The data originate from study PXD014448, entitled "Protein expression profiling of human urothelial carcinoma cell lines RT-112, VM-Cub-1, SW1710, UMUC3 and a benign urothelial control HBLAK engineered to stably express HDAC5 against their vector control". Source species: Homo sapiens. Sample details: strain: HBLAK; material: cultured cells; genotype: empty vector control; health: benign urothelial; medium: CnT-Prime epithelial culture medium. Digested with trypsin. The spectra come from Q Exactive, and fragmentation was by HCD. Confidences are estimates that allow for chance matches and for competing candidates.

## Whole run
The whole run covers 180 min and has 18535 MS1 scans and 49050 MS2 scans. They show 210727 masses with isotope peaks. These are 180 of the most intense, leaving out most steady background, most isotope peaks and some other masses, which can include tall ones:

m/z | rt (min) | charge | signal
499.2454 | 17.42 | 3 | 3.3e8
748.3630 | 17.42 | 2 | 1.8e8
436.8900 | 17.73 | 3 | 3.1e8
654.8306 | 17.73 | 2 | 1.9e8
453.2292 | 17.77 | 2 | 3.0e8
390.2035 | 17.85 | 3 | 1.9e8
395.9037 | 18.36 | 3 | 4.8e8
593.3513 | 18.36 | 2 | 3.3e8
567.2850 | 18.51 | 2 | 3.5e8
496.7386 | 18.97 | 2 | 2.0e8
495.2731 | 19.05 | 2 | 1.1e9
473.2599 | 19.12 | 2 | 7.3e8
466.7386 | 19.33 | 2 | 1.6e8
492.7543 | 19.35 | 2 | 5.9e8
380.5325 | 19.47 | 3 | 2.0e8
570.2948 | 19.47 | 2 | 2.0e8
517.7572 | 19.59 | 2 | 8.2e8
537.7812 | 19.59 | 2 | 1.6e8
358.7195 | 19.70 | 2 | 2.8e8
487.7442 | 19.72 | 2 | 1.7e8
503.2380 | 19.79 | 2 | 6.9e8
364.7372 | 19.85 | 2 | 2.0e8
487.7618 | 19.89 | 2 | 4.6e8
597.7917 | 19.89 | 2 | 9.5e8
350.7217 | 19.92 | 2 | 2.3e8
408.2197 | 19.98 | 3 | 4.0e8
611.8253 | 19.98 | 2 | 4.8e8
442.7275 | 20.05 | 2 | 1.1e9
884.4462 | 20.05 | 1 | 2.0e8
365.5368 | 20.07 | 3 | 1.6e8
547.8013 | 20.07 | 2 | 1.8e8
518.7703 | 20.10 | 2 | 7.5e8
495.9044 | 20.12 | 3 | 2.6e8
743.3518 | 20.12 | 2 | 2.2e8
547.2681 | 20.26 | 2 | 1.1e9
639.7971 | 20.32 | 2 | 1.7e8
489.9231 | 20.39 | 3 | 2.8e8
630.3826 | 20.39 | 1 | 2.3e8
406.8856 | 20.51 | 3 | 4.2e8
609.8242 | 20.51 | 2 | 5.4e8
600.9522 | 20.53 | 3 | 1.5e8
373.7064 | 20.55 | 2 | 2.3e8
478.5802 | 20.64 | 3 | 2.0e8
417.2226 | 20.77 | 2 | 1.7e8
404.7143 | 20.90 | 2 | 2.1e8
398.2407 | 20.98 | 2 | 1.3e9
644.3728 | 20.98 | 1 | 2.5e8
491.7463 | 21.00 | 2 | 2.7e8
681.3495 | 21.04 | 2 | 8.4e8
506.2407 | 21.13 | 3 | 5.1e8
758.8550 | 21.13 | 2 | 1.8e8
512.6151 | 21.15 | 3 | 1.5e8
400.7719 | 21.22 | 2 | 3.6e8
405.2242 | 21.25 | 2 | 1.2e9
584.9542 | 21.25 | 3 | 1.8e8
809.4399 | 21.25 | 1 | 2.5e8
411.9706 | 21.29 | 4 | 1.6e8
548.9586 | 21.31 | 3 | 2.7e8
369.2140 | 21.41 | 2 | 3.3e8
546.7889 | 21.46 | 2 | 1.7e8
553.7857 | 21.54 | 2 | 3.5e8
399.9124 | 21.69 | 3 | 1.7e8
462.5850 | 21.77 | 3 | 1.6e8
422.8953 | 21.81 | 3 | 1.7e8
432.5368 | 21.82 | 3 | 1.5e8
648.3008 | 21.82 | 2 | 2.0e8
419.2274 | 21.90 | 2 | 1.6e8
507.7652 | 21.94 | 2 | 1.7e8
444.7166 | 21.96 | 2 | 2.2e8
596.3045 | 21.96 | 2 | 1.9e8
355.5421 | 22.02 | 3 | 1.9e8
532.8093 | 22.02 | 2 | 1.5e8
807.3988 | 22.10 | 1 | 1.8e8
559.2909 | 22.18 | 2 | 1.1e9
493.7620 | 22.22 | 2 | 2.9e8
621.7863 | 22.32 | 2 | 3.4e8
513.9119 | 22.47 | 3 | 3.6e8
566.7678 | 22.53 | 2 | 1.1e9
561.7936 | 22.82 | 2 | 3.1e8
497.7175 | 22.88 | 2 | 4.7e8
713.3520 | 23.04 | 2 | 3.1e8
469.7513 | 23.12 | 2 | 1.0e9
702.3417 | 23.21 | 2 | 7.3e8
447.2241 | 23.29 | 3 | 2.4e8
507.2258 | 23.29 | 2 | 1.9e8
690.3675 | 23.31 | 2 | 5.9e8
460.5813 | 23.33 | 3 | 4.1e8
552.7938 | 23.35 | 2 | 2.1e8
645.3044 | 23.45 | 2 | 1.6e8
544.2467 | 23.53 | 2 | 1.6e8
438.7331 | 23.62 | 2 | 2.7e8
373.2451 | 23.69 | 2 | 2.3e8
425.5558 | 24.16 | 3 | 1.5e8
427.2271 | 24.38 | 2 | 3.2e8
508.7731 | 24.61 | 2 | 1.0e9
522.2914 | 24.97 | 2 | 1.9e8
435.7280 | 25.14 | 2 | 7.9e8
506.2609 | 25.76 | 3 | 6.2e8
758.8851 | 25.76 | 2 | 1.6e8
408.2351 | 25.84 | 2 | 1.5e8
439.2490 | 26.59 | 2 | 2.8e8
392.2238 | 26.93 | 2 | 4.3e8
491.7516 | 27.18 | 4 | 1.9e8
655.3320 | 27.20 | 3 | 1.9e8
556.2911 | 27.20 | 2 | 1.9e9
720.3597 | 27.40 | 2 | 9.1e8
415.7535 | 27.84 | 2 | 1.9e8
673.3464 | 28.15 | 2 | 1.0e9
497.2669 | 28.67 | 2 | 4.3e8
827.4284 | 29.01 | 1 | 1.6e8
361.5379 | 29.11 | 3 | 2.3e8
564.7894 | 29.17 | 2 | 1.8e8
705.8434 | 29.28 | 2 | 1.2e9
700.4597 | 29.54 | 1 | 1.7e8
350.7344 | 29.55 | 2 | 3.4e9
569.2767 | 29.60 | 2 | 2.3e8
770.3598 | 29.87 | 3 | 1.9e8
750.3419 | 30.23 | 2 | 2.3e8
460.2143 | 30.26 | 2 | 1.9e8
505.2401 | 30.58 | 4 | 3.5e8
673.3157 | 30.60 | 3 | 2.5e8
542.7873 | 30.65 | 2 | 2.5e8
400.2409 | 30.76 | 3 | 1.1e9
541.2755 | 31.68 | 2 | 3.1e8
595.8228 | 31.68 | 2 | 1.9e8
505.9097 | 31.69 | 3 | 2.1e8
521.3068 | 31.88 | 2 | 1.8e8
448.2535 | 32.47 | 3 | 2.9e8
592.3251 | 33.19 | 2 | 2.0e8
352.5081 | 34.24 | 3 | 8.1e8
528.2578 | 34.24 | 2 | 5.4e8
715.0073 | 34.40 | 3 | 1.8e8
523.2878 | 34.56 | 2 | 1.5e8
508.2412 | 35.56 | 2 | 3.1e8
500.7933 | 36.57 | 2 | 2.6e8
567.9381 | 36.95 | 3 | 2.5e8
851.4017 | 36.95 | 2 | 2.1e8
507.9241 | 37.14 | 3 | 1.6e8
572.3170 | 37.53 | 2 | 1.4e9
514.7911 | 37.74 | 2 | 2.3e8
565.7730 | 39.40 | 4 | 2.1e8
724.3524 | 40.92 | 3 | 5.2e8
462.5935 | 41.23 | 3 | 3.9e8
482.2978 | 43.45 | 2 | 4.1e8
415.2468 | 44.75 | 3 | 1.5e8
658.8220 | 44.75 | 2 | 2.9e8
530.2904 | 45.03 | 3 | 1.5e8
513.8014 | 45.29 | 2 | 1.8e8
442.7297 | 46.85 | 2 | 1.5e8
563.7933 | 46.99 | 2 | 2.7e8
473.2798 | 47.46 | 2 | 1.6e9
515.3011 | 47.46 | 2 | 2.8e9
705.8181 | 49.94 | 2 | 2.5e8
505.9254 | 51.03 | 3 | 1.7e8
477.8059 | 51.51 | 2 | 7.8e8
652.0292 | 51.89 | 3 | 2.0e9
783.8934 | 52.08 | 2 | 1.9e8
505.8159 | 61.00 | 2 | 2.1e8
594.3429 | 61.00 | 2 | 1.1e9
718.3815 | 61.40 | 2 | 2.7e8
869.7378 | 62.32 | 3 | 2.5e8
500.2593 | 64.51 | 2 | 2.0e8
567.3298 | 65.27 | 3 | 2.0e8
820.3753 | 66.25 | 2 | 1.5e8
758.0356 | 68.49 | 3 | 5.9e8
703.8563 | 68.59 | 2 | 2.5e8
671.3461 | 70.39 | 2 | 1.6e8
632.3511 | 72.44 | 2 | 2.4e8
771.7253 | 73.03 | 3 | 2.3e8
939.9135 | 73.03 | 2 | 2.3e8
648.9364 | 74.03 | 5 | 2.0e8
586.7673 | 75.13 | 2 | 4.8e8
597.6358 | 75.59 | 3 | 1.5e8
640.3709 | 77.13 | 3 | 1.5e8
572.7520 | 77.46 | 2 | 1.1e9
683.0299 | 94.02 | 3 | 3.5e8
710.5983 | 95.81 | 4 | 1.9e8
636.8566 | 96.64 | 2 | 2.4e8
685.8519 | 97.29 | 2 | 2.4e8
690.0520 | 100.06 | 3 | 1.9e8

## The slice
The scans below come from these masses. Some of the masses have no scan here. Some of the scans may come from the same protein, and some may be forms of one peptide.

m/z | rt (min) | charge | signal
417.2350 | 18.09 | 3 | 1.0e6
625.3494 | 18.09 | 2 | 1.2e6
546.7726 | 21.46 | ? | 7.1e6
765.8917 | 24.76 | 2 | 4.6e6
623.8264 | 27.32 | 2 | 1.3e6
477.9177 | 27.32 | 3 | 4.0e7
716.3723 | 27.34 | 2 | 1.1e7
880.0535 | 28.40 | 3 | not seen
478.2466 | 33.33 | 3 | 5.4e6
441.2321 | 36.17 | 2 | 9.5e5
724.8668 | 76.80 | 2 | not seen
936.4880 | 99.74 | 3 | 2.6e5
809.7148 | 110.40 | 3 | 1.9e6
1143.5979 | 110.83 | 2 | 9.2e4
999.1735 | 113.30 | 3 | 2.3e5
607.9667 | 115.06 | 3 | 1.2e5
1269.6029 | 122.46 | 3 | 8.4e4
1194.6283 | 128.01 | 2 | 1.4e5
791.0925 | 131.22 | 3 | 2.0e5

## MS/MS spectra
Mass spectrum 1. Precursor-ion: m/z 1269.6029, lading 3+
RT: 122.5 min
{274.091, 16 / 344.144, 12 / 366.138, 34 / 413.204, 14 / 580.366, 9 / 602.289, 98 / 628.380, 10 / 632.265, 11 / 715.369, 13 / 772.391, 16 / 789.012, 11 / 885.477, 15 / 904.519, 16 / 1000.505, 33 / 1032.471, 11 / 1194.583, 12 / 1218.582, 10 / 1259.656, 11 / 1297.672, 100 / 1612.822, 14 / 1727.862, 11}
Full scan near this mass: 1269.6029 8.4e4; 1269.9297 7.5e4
Explained peaks: int PTVD = 413.204; y5 = 602.289; b5 = 632.265; y6 = 715.369; y7 = 772.391; y8 = 885.477; y9 = 1000.505; y12 = 1297.672
Peptide matches:
- QTWESQASLIEYYSDYTENSIPTVDLGIPNTDR isolated at M+1 [45%]
- QTWESQASLIEYYSDYTEN(+0.98)SIPTVDLGIPNTDR [15%]
- something else [40%]
A deamidated peptide is hard to tell from a heavier isotope of the unmodified one.
Protein: Beta-1,3-glucosyltransferase (B3GLCT, Q6Y288), if the peptide is right

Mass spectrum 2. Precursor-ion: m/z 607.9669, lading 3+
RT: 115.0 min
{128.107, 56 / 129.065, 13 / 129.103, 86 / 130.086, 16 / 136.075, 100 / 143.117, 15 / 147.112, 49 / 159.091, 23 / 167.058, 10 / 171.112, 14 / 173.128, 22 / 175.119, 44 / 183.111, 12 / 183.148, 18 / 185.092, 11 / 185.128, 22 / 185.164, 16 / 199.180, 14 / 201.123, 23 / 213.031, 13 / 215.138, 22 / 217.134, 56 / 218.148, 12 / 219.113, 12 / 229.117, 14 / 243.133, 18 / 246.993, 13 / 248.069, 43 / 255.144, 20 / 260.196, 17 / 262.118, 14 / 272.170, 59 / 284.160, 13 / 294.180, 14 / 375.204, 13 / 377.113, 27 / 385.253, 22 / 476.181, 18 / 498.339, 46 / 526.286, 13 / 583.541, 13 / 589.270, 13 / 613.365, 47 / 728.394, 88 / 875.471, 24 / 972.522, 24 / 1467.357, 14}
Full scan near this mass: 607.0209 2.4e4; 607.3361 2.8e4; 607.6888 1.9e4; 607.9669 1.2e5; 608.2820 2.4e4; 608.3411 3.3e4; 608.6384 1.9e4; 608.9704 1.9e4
Explained peaks: y1 = 175.119; b2 = 248.069; y2-NH3 = 255.144; y2 = 272.170; int LFN = 375.204; b3 = 377.113; y3 = 385.253; b4 = 476.181; y4 = 498.339; b5 = 589.270; y5 = 613.365; y6 = 728.394; y7 = 875.471; y8 = 972.522
Peptide matches:
- SC(+57.02)EVLFNPFDDIIPR [99%]
Protein: Spliceosome-associated protein CWC27 homolog (CWC27, Q6UX04)

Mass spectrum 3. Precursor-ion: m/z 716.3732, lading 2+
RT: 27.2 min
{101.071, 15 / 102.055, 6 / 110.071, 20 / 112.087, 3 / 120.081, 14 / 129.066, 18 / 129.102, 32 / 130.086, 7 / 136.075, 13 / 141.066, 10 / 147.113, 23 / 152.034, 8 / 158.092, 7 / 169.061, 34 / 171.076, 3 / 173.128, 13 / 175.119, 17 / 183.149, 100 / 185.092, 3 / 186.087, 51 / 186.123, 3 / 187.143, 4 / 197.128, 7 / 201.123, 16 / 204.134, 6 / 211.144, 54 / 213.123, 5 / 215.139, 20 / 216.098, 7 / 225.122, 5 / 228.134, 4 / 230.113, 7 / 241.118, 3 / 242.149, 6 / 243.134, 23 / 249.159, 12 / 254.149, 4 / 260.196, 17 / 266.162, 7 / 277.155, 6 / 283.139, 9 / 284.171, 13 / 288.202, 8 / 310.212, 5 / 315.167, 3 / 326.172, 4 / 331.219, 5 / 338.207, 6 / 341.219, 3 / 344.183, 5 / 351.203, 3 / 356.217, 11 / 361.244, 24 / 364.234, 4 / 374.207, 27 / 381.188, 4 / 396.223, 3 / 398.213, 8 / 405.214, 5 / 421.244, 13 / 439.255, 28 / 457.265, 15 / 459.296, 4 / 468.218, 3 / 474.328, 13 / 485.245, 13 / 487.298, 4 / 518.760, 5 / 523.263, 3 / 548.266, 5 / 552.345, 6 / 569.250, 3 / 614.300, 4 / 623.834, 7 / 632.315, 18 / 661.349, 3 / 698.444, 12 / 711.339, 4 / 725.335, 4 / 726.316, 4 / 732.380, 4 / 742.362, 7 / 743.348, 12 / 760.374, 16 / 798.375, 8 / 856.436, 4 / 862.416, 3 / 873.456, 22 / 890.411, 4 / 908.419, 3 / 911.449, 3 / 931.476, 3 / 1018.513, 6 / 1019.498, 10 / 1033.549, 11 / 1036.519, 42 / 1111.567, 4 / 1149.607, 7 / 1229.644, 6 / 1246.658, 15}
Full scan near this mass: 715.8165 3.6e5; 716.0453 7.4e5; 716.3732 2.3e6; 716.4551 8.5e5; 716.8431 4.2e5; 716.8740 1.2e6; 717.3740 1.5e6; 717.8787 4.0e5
Explained peaks: Q immonium = 101.071; H immonium = 110.071; F immonium = 120.081; y1-H2O = 129.102; y1-NH3 = 130.086; Y immonium = 136.075; y1 = 147.113; a2 = 158.092; b2-NH3 = 169.061; b2 = 186.087; y2-H2O = 266.162; b3 = 283.139; y2 = 284.171; int PIY = 374.207; y3-NH3 = 381.188; b4 = 396.223; y3 = 398.213; int YIQ = 405.214; y4-NH3 = 468.218; y4 = 485.245; y8^2+ = 518.760; y5-H2O = 614.300; y10^2+ = 623.834; y5 = 632.315; y6-H2O = 742.362; y6-NH3 = 743.348; y6 = 760.374; y7-NH3 = 856.436; y7 = 873.456; y8-H2O = 1018.513; y8-NH3 = 1019.498; y8 = 1036.519; y9 = 1149.607; y10 = 1246.658
Peptide matches:
- GQPIYIQFSNHK [99%]
Protein: Polypyrimidine tract-binding protein 1 (PTBP1, P26599)

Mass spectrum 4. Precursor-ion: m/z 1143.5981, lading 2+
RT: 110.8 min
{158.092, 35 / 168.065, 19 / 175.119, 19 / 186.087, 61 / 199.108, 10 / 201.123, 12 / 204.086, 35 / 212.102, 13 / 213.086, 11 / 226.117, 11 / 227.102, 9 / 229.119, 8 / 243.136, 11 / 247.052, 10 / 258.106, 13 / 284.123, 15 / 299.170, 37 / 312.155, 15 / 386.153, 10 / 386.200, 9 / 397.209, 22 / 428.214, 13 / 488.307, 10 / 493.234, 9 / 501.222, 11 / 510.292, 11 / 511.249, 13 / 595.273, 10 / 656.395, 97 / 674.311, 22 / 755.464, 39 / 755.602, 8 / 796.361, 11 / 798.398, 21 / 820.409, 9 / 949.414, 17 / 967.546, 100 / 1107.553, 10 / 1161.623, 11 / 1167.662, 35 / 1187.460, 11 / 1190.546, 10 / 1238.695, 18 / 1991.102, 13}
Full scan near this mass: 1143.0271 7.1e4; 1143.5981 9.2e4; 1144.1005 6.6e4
Explained peaks: a2 = 158.092; b2 = 186.087; int SL = 201.123; int PD = 213.086; int EV = 229.119; int IE = 243.136; int QE = 258.106; int PAD = 284.123; b3 = 299.170; int PDV = 312.155; int PADL = 397.209; b4 = 428.214; y4 = 488.307; int PADLL = 510.292; b5-H2O = 511.249; int PDVPAD = 595.273; y6 = 656.395; b6-H2O = 674.311; y7 = 755.464; y9 = 967.546; y11 = 1167.662; y12 = 1238.695
Peptide matches:
- (+57.02)-GAIETYQEVASLPDVPADLLK [75%]
- something else [25%]
Protein: Aspartyl/asparaginyl beta-hydroxylase (ASPH, Q12797), if the peptide is right

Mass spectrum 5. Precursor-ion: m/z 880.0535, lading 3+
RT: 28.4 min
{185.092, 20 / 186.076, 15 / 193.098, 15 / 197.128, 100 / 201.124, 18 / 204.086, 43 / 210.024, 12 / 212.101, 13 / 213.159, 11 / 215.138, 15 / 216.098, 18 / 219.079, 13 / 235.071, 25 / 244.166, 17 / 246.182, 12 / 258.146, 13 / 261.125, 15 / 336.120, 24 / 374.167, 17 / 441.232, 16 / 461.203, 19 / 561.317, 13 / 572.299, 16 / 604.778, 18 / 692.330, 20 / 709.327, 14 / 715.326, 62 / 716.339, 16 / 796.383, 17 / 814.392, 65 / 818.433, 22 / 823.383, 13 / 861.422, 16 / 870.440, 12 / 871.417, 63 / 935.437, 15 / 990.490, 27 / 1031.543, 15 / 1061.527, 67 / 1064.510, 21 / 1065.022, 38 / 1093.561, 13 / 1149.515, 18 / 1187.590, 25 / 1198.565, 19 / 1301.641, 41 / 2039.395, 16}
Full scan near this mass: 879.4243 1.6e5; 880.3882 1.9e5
Explained peaks: none
Peptide matches: not identified

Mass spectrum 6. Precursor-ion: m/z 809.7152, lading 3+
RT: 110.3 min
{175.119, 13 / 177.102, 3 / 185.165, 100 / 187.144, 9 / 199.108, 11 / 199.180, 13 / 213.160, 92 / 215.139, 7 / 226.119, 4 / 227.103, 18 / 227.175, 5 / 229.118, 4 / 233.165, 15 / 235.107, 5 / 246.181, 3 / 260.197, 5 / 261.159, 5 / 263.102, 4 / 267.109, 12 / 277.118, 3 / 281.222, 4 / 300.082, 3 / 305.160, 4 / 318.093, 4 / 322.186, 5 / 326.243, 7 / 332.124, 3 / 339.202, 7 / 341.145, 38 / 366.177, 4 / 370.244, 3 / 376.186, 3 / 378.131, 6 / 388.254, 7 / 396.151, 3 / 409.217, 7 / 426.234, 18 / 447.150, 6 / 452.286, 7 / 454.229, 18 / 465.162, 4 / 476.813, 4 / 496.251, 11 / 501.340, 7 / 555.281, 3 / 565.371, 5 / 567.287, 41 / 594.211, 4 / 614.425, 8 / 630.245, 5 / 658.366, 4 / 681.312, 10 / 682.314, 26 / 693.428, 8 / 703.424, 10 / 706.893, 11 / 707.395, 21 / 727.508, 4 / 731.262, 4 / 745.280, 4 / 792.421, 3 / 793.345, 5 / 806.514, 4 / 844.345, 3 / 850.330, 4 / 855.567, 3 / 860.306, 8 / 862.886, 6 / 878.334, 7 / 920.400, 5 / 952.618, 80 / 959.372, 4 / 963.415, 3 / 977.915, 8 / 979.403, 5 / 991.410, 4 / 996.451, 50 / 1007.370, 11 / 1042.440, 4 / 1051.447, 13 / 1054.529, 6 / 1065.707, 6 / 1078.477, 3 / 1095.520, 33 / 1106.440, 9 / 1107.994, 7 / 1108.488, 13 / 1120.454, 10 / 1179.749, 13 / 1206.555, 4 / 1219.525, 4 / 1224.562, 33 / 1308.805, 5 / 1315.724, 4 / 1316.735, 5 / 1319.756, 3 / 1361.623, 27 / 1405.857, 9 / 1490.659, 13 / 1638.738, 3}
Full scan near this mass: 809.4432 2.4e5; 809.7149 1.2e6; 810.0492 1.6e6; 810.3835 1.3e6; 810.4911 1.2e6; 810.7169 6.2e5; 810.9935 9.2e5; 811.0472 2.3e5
Explained peaks: y1 = 175.119; a2 = 185.165; int LI-CO = 199.180; b2 = 213.160; int LI = 227.175; int EV = 229.118; int IF-CO = 233.165; int SF = 235.107; int IF = 261.159; int FD = 263.102; int EH = 267.109; int FE = 277.118; int DDS-H2O = 300.082; y2-NH3 = 305.160; int DDS = 318.093; y2 = 322.186; b3 = 326.243; int HEV = 366.177; int IFD = 376.186; int FDD = 378.131; int EHE = 396.151; y3 = 409.217; int FDDS = 465.162; y4 = 496.251; y5 = 567.287; y11^2+ = 681.312; y6 = 682.314; y7-NH3 = 793.345; y14^2+ = 862.886; y15^2+ = 920.400; y16^2+ = 977.915; y8 = 996.451; y17-H2O^2+ = 1042.440; y17^2+ = 1051.447; y9 = 1095.520; y18^2+ = 1107.994; y18^2+ isotope = 1108.488; y10-H2O = 1206.555; y10 = 1224.562; y11 = 1361.623; y12 = 1490.659
Peptide matches:
- VLIFDDSFEHEVWQDASSFR [99%]
Protein: Aspartyl/asparaginyl beta-hydroxylase (ASPH, Q12797)

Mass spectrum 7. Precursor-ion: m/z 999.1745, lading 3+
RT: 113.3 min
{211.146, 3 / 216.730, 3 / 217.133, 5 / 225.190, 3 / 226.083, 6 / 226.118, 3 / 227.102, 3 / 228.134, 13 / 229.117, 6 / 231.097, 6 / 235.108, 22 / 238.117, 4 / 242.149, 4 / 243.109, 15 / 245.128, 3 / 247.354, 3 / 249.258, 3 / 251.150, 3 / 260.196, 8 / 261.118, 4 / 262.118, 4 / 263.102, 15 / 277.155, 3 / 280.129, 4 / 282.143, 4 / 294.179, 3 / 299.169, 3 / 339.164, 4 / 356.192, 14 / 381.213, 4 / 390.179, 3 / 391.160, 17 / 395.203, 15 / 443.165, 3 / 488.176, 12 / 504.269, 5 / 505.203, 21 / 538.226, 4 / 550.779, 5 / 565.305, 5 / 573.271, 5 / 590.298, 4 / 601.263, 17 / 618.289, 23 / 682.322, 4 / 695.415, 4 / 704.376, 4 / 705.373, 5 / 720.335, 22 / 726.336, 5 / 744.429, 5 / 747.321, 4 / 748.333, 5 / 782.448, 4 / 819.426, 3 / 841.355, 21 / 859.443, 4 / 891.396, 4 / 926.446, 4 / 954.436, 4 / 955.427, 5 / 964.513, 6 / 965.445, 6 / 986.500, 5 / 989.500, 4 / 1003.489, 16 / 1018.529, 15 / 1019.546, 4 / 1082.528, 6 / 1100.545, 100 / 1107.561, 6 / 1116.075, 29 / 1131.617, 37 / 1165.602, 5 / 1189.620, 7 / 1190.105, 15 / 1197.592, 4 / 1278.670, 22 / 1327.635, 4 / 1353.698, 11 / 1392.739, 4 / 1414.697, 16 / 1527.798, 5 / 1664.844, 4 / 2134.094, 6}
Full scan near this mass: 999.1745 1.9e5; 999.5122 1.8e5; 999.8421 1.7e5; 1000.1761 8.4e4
Explained peaks: int FP-CO = 217.133; int NI = 228.134; int DL = 229.117; a2 = 235.108; int QN = 243.109; int FP = 245.128; int LH = 251.150; y2 = 260.196; b2 = 263.102; int PPS = 282.143; int QNI = 356.192; int PPSV = 381.213; int FQN = 390.179; b3 = 391.160; b4-NH3 = 488.176; y4 = 504.269; b4 = 505.203; y10^2+ = 550.779; b5-NH3 = 601.263; b5 = 618.289; y6 = 720.335; b6-NH3 = 748.333; y9 = 1003.489; y10-H2O = 1082.528; y10 = 1100.545; y21-NH3^2+ = 1107.561; y21^2+ = 1116.075; y22^2+ = 1189.620; y13 = 1414.697; y14 = 1527.798; y15 = 1664.844; y20 = 2134.094
Peptide matches:
- N(+0.98)FQNIFPPSATLHLSNIPPSVSEEDLK [45%]
- NFQ(+0.98)NIFPPSATLHLSNIPPSVSEEDLK [25%]
- NFQN(+0.98)IFPPSATLHLSNIPPSVSEEDLK [25%]
The doubt is over which residue is modified.
Protein: Polypyrimidine tract-binding protein 1 (PTBP1, P26599)

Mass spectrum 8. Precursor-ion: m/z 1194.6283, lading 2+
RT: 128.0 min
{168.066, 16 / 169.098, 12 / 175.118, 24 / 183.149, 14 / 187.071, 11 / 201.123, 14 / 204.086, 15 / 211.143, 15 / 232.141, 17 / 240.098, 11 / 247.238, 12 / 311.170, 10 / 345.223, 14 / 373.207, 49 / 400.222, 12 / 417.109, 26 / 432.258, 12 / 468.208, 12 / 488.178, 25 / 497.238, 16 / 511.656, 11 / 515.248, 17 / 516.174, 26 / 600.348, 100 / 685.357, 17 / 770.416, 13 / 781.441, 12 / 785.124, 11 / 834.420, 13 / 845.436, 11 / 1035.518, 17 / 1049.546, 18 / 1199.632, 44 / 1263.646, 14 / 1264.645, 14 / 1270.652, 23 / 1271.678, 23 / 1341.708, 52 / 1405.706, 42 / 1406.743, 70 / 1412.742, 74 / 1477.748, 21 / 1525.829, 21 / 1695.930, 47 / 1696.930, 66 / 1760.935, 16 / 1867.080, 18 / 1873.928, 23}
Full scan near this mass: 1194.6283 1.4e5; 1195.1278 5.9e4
Explained peaks: none
Peptide matches: unidentified

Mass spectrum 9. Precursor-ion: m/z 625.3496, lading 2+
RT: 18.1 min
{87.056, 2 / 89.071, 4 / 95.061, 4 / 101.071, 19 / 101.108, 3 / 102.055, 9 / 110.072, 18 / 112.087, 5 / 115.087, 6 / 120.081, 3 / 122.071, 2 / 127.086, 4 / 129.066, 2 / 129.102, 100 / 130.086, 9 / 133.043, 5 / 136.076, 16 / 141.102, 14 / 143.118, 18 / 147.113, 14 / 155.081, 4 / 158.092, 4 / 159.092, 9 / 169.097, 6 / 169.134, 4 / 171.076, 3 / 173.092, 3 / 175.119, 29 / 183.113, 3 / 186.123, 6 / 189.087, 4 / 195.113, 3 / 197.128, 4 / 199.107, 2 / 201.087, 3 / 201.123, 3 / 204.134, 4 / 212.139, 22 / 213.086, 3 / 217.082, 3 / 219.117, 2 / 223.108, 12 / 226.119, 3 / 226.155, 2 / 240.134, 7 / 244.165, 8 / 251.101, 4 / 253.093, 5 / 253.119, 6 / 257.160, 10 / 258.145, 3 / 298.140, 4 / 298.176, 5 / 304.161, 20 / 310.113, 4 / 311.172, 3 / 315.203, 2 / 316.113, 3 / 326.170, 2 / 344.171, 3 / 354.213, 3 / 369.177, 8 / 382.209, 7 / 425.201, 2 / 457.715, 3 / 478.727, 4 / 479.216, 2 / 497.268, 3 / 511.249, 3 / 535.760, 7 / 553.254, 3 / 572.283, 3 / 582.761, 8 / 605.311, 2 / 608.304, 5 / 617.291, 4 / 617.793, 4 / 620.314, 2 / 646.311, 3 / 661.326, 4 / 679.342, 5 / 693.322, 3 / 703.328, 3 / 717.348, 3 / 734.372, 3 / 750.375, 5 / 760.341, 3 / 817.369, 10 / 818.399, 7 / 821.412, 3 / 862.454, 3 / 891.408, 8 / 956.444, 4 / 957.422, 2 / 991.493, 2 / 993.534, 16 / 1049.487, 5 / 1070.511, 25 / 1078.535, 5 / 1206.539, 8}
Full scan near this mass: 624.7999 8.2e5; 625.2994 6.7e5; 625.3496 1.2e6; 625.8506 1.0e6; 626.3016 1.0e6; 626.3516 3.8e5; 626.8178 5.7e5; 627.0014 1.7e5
Explained peaks: a1 = 101.071; K immonium = 101.108; E immonium = 102.055; b1 = 129.066; y1-H2O = 129.102; y1-NH3 = 130.086; y1 = 147.113; y2-H2O = 226.155; b2-NH3 = 240.134; y2 = 244.165; b2 = 257.160; y3-NH3 = 298.176; b6-H2O^2+ = 304.161; y3 = 315.203; b3 = 354.213; y11^2+ = 497.268; b6-NH3 = 608.304; y11 = 993.534
Peptide matches:
- (+57.02)-AKPAEAPAAAAPK [85%]
- something else [15%]
Protein: Dihydrolipoyllysine-residue succinyltransferase component of 2-oxoglutarate dehydrogenase complex, mitochondrial (DLST, P36957)

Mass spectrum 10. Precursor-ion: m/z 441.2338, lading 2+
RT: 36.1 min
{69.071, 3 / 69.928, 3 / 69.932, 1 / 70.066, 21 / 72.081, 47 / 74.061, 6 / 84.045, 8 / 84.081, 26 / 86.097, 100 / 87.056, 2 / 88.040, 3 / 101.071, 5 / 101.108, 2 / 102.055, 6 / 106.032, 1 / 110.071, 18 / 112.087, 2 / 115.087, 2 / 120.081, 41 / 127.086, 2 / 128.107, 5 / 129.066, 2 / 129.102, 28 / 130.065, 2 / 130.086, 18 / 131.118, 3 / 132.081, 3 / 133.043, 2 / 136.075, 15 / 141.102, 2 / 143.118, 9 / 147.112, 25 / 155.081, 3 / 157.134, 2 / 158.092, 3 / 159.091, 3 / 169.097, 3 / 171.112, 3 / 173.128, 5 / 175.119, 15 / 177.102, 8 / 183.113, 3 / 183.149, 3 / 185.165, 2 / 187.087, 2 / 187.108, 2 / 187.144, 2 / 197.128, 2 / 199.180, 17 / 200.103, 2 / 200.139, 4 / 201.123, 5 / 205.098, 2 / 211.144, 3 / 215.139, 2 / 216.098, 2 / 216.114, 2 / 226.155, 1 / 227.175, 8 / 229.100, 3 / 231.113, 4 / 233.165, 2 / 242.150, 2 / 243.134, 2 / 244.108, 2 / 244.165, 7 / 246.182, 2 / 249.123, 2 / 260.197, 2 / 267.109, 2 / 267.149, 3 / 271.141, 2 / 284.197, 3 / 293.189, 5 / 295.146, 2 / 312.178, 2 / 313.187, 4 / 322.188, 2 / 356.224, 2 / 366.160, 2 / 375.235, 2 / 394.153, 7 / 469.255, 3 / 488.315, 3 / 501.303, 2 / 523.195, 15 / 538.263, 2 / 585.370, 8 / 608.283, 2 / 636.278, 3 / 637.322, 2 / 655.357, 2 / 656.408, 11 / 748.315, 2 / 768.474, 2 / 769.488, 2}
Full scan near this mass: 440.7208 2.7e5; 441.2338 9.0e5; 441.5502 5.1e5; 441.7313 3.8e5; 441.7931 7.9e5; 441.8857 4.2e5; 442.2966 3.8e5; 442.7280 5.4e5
Explained peaks: V immonium = 72.081; E-H2O immonium = 84.045; K-NH3 immonium = 84.081; L/I immonium = 86.097; K immonium = 101.108; E immonium = 102.055; H immonium = 110.071; y1-H2O = 129.102; y1-NH3 = 130.086; y1 = 147.112; a2 = 229.100; y2 = 246.182; y5^2+ = 313.187; a3 = 366.160; b3 = 394.153; y4 = 488.315; b4 = 523.195; a5 = 608.283; b5 = 636.278
Peptide matches:
- C(+39.99)LHELVK [35%]
- something else [65%]
Protein: Chitobiosyldiphosphodolichol beta-mannosyltransferase (ALG1, Q9BT22) (or a close relative), if the peptide is right

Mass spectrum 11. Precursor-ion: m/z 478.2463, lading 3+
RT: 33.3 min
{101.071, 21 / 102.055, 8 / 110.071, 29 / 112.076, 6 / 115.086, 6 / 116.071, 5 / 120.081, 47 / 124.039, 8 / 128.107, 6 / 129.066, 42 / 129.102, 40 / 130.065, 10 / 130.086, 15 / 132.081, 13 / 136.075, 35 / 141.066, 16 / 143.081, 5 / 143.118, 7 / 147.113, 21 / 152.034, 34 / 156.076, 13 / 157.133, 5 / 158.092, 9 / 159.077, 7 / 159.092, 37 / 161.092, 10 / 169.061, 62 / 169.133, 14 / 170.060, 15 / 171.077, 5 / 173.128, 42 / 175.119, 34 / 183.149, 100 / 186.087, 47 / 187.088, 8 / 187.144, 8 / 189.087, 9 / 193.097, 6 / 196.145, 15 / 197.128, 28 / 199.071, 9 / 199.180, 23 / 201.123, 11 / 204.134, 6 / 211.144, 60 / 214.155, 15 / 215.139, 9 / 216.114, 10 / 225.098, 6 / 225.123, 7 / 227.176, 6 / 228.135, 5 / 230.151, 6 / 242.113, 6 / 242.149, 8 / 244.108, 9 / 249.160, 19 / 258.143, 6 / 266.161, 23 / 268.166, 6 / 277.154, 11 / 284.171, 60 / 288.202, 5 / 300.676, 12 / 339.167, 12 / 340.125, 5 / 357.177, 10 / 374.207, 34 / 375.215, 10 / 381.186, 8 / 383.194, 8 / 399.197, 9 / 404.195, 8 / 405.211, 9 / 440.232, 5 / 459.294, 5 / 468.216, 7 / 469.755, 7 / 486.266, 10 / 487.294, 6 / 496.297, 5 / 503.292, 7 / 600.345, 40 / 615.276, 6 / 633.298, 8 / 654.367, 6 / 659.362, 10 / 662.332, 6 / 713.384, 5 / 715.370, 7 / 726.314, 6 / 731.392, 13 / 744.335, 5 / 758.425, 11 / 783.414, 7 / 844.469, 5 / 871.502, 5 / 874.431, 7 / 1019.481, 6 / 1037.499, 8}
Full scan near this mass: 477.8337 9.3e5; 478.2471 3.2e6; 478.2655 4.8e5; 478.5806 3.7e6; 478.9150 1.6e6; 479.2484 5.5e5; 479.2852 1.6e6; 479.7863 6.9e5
Against scan 3, this peptide measures about 0.99 Da heavier. Recurring here: that scan's b2, y1 and y2. Shifted by that mass: that scan's y3 to 399.197, y5 to 633.298, y7 to 874.431, y8 to 1037.499.
Explained peaks: Q immonium = 101.071; H immonium = 110.071; F immonium = 120.081; y1-H2O = 129.102; y1-NH3 = 130.086; Y immonium = 136.075; y1 = 147.113; a2 = 158.092; b2-NH3 = 169.061; b2 = 186.087; y2-H2O = 266.161; y2 = 284.171; int SN(+0.98)H = 340.125; int PIY = 374.207; y6^2+ = 381.186; y3 = 399.197; int YIQ = 405.211; y4-H2O = 468.216; int PIYI = 487.294; y5 = 633.298; y6-NH3 = 744.335; y7 = 874.431; y8 = 1037.499
Peptide matches:
- GQPIYIQFSN(+0.98)HK [99%]
Protein: Polypyrimidine tract-binding protein 1 (PTBP1, P26599)

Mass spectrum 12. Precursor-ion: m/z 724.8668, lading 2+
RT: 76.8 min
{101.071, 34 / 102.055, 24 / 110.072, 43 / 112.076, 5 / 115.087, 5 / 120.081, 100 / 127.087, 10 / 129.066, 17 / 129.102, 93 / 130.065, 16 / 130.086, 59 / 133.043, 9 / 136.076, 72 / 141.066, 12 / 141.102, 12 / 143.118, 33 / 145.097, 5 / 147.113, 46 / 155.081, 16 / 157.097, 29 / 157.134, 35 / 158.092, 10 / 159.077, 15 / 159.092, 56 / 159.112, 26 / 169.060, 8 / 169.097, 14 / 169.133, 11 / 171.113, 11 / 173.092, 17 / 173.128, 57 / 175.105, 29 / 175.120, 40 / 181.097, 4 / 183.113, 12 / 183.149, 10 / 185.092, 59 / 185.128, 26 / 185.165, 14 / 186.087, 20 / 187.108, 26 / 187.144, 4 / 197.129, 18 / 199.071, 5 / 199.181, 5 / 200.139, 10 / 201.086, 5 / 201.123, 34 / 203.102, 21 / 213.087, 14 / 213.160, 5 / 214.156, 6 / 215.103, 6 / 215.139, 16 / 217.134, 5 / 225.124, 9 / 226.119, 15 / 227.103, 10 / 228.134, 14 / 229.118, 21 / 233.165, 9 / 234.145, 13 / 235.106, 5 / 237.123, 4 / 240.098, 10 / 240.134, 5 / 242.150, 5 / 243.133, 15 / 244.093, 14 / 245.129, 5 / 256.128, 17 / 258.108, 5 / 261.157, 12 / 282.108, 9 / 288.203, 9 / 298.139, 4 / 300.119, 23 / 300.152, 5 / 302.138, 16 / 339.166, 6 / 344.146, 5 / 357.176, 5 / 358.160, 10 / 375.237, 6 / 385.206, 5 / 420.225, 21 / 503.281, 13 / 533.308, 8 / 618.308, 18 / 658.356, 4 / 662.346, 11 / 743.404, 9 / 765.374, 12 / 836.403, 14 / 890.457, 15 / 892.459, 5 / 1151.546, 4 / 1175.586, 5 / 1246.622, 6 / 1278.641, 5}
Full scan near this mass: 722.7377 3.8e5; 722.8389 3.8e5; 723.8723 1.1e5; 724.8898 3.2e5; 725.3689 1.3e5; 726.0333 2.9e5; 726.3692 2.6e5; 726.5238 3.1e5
Explained peaks: E immonium = 102.055; y1-H2O = 129.102; y1-NH3 = 130.086; y1 = 147.113; W immonium = 159.092; a2 = 175.105; b2-H2O = 185.092; b2 = 203.102; y2 = 234.145; int AGD = 244.093; b3-H2O = 256.128; int DID = 344.146; int AGDI = 357.176; int DIE = 358.160; y3 = 420.225; y4 = 533.308; y5 = 662.346; y7 = 890.457; y10 = 1175.586; y11 = 1246.622
Peptide matches:
- TTAGDIDIELWSK [99%]
Protein: Spliceosome-associated protein CWC27 homolog (CWC27, Q6UX04)

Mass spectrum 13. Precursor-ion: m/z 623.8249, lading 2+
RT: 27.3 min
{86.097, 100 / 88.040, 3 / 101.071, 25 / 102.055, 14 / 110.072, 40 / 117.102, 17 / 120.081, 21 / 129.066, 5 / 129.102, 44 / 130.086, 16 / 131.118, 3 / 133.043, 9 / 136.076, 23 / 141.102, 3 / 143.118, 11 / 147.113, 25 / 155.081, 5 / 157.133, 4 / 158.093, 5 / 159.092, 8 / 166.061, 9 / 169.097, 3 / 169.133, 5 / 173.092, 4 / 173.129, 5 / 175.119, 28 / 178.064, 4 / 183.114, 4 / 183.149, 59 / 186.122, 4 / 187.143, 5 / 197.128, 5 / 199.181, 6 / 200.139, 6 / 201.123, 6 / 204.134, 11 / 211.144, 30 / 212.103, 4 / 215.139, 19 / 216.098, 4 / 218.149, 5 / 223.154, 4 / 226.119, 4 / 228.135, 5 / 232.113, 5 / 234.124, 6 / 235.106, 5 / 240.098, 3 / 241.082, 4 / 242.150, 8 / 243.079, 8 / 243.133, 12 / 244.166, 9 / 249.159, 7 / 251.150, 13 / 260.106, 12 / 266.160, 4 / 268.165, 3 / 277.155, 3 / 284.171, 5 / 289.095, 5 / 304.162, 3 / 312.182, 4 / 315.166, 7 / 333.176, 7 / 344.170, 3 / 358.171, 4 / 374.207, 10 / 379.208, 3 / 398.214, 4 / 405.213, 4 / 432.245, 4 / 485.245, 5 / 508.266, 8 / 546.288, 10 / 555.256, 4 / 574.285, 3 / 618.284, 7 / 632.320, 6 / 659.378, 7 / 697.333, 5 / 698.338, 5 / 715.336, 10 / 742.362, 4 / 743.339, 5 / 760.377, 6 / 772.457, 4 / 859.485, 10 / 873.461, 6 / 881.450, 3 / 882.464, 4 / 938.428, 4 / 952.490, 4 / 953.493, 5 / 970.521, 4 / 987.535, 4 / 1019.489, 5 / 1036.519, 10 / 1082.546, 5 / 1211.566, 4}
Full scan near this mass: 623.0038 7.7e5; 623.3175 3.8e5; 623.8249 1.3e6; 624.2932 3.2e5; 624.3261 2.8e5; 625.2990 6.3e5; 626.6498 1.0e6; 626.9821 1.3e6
Explained peaks: L/I immonium = 86.097; Q immonium = 101.071; E immonium = 102.055; y1-H2O = 129.102; y1-NH3 = 130.086; C(cam) immonium = 133.043; y1 = 147.113; y2-H2O = 186.122; y2 = 204.134; a2 = 232.113; b2 = 260.106; y3-H2O = 315.166; y3 = 333.176; y4 = 432.245; y5 = 546.288; y6 = 659.378; y7 = 772.457; y8 = 859.485; y9-NH3 = 970.521
Peptide matches:
- VC(+57.02)QSLINVEGK [99%]
Protein: Type 1 phosphatidylinositol 4,5-bisphosphate 4-phosphatase (PIP4P1, Q86T03)

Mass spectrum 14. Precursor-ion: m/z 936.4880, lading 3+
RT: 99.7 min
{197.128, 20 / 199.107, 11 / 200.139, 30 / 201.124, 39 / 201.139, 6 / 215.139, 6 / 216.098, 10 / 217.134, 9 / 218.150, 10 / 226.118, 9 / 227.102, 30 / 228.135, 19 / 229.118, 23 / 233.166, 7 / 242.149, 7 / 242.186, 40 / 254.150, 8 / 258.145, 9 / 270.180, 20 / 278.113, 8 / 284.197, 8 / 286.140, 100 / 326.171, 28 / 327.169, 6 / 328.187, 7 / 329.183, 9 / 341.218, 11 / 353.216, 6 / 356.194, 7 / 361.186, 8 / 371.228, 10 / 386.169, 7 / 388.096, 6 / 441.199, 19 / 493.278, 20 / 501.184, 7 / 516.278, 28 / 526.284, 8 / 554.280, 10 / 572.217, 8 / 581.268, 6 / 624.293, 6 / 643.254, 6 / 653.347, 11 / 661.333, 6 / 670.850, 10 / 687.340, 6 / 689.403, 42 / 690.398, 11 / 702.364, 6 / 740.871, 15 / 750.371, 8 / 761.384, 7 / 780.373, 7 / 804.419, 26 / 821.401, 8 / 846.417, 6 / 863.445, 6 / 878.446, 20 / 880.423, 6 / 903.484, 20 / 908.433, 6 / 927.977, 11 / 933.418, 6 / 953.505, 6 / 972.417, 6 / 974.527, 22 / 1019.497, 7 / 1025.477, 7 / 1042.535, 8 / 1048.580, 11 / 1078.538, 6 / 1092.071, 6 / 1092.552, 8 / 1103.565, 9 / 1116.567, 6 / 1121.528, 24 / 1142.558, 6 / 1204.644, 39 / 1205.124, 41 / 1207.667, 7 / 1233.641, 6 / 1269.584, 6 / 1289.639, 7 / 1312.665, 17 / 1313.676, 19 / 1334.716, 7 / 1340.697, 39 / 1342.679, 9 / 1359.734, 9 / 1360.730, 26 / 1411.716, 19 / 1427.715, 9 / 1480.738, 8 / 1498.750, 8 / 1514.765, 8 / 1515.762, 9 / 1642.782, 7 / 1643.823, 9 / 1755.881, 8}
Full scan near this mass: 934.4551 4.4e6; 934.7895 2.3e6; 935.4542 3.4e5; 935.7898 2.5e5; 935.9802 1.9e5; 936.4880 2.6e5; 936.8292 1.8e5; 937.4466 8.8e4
Explained peaks: a3 = 258.145; b3 = 286.140; int DIP = 326.171; int VDL = 328.187; y5-H2O^2+ = 329.183; int PEVD = 441.199; int PEVDL = 554.280; int PEVDLV = 653.347; y11^2+ = 670.850; b8-H2O = 821.401; y7 = 903.484; y18^2+ = 1042.535; y19^2+ = 1092.071; y21^2+ = 1205.124; y11 = 1340.697; y12 = 1427.715; y13 = 1514.765; y13 isotope = 1515.762; y14 = 1643.823
Peptide matches:
- GLDIPEVDLVIQ(+0.98)SSPPKDVESYIHR [50%]
- something else [50%]
Protein: Nucleolar RNA helicase 2 (DDX21, Q9NR30), if the peptide is right

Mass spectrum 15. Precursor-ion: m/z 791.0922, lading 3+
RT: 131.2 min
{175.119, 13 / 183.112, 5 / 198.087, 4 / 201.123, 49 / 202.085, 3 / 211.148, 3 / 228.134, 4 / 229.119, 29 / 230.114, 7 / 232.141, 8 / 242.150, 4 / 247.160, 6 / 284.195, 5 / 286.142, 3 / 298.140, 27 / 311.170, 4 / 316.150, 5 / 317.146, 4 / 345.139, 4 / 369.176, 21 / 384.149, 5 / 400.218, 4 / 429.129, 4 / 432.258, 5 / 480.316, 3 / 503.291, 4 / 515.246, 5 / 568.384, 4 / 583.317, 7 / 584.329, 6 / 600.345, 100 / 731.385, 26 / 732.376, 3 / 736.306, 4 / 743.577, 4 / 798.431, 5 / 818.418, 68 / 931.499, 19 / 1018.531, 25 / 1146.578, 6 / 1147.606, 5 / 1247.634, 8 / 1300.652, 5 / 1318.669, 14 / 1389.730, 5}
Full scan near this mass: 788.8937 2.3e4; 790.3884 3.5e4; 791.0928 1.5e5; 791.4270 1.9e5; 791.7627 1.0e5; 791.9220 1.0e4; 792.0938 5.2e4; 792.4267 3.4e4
Explained peaks: y1 = 175.119; a2 = 201.123; int GIG = 228.134; b2 = 229.119; int TQ = 230.114; y2 = 232.141; int AGI = 242.150; int IGL = 284.195; b3-H2O = 298.140; b3 = 316.150; int TQS = 317.146; b4-H2O = 369.176; y4 = 432.258; y5 = 503.291; b6 = 515.246; y6-NH3 = 583.317; y6 = 600.345; y7 = 731.385; b9 = 798.431; y8 = 818.418; y9 = 931.499; y10 = 1018.531; y11 = 1146.578; y12 = 1247.634; y13-H2O = 1300.652; y13 = 1318.669; y14 = 1389.730
Peptide matches:
- DLSAAGIGLLAAATQSLSMPASLGR [99%]
Protein: Matrin-3 (MATR3, P43243)

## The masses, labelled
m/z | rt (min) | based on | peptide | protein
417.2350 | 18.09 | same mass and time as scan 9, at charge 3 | (+57.02)-AKPAEAPAAAAPK | DLST
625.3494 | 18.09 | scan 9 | (+57.02)-AKPAEAPAAAAPK | DLST
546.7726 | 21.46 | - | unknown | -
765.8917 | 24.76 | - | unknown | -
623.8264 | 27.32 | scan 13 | VC(+57.02)QSLINVEGK | PIP4P1
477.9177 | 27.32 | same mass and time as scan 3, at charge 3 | GQPIYIQFSNHK | PTBP1
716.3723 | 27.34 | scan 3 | GQPIYIQFSNHK | PTBP1
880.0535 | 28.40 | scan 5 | unknown | -
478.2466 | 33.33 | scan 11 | GQPIYIQFSN(+0.98)HK | PTBP1
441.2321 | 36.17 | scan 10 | C(+39.99)LHELVK (only a guess) | ALG1 (or a close relative), if the peptide is right
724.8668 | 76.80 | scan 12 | TTAGDIDIELWSK | CWC27
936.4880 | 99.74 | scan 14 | GLDIPEVDLVIQ(+0.98)SSPPKDVESYIHR (only a guess) | DDX21, if the peptide is right
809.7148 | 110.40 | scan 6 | VLIFDDSFEHEVWQDASSFR | ASPH
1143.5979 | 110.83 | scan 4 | (+57.02)-GAIETYQEVASLPDVPADLLK (uncertain) | ASPH, if the peptide is right
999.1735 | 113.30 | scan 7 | N(+0.98)FQNIFPPSATLHLSNIPPSVSEEDLK (site uncertain) | PTBP1
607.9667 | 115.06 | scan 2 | SC(+57.02)EVLFNPFDDIIPR | CWC27
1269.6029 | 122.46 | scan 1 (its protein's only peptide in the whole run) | QTWESQASLIEYYSDYTENSIPTVDLGIPNTDR isolated at M+1 (only a guess) | B3GLCT, if the peptide is right (rests on one peptide)
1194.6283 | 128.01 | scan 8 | unknown | -
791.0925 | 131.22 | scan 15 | DLSAAGIGLLAAATQSLSMPASLGR | MATR3

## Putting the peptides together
- Scans 2 and 12: 2 peptides of Spliceosome-associated protein CWC27 homolog (CWC27, Q6UX04). These scans cover residues 19-31 and 163-177 of its 472 residues.
- Scans 3, 7 and 11: 2 peptides of Polypyrimidine tract-binding protein 1 (PTBP1, P26599). These scans cover residues 123-134 and 471-497 of its 557 residues.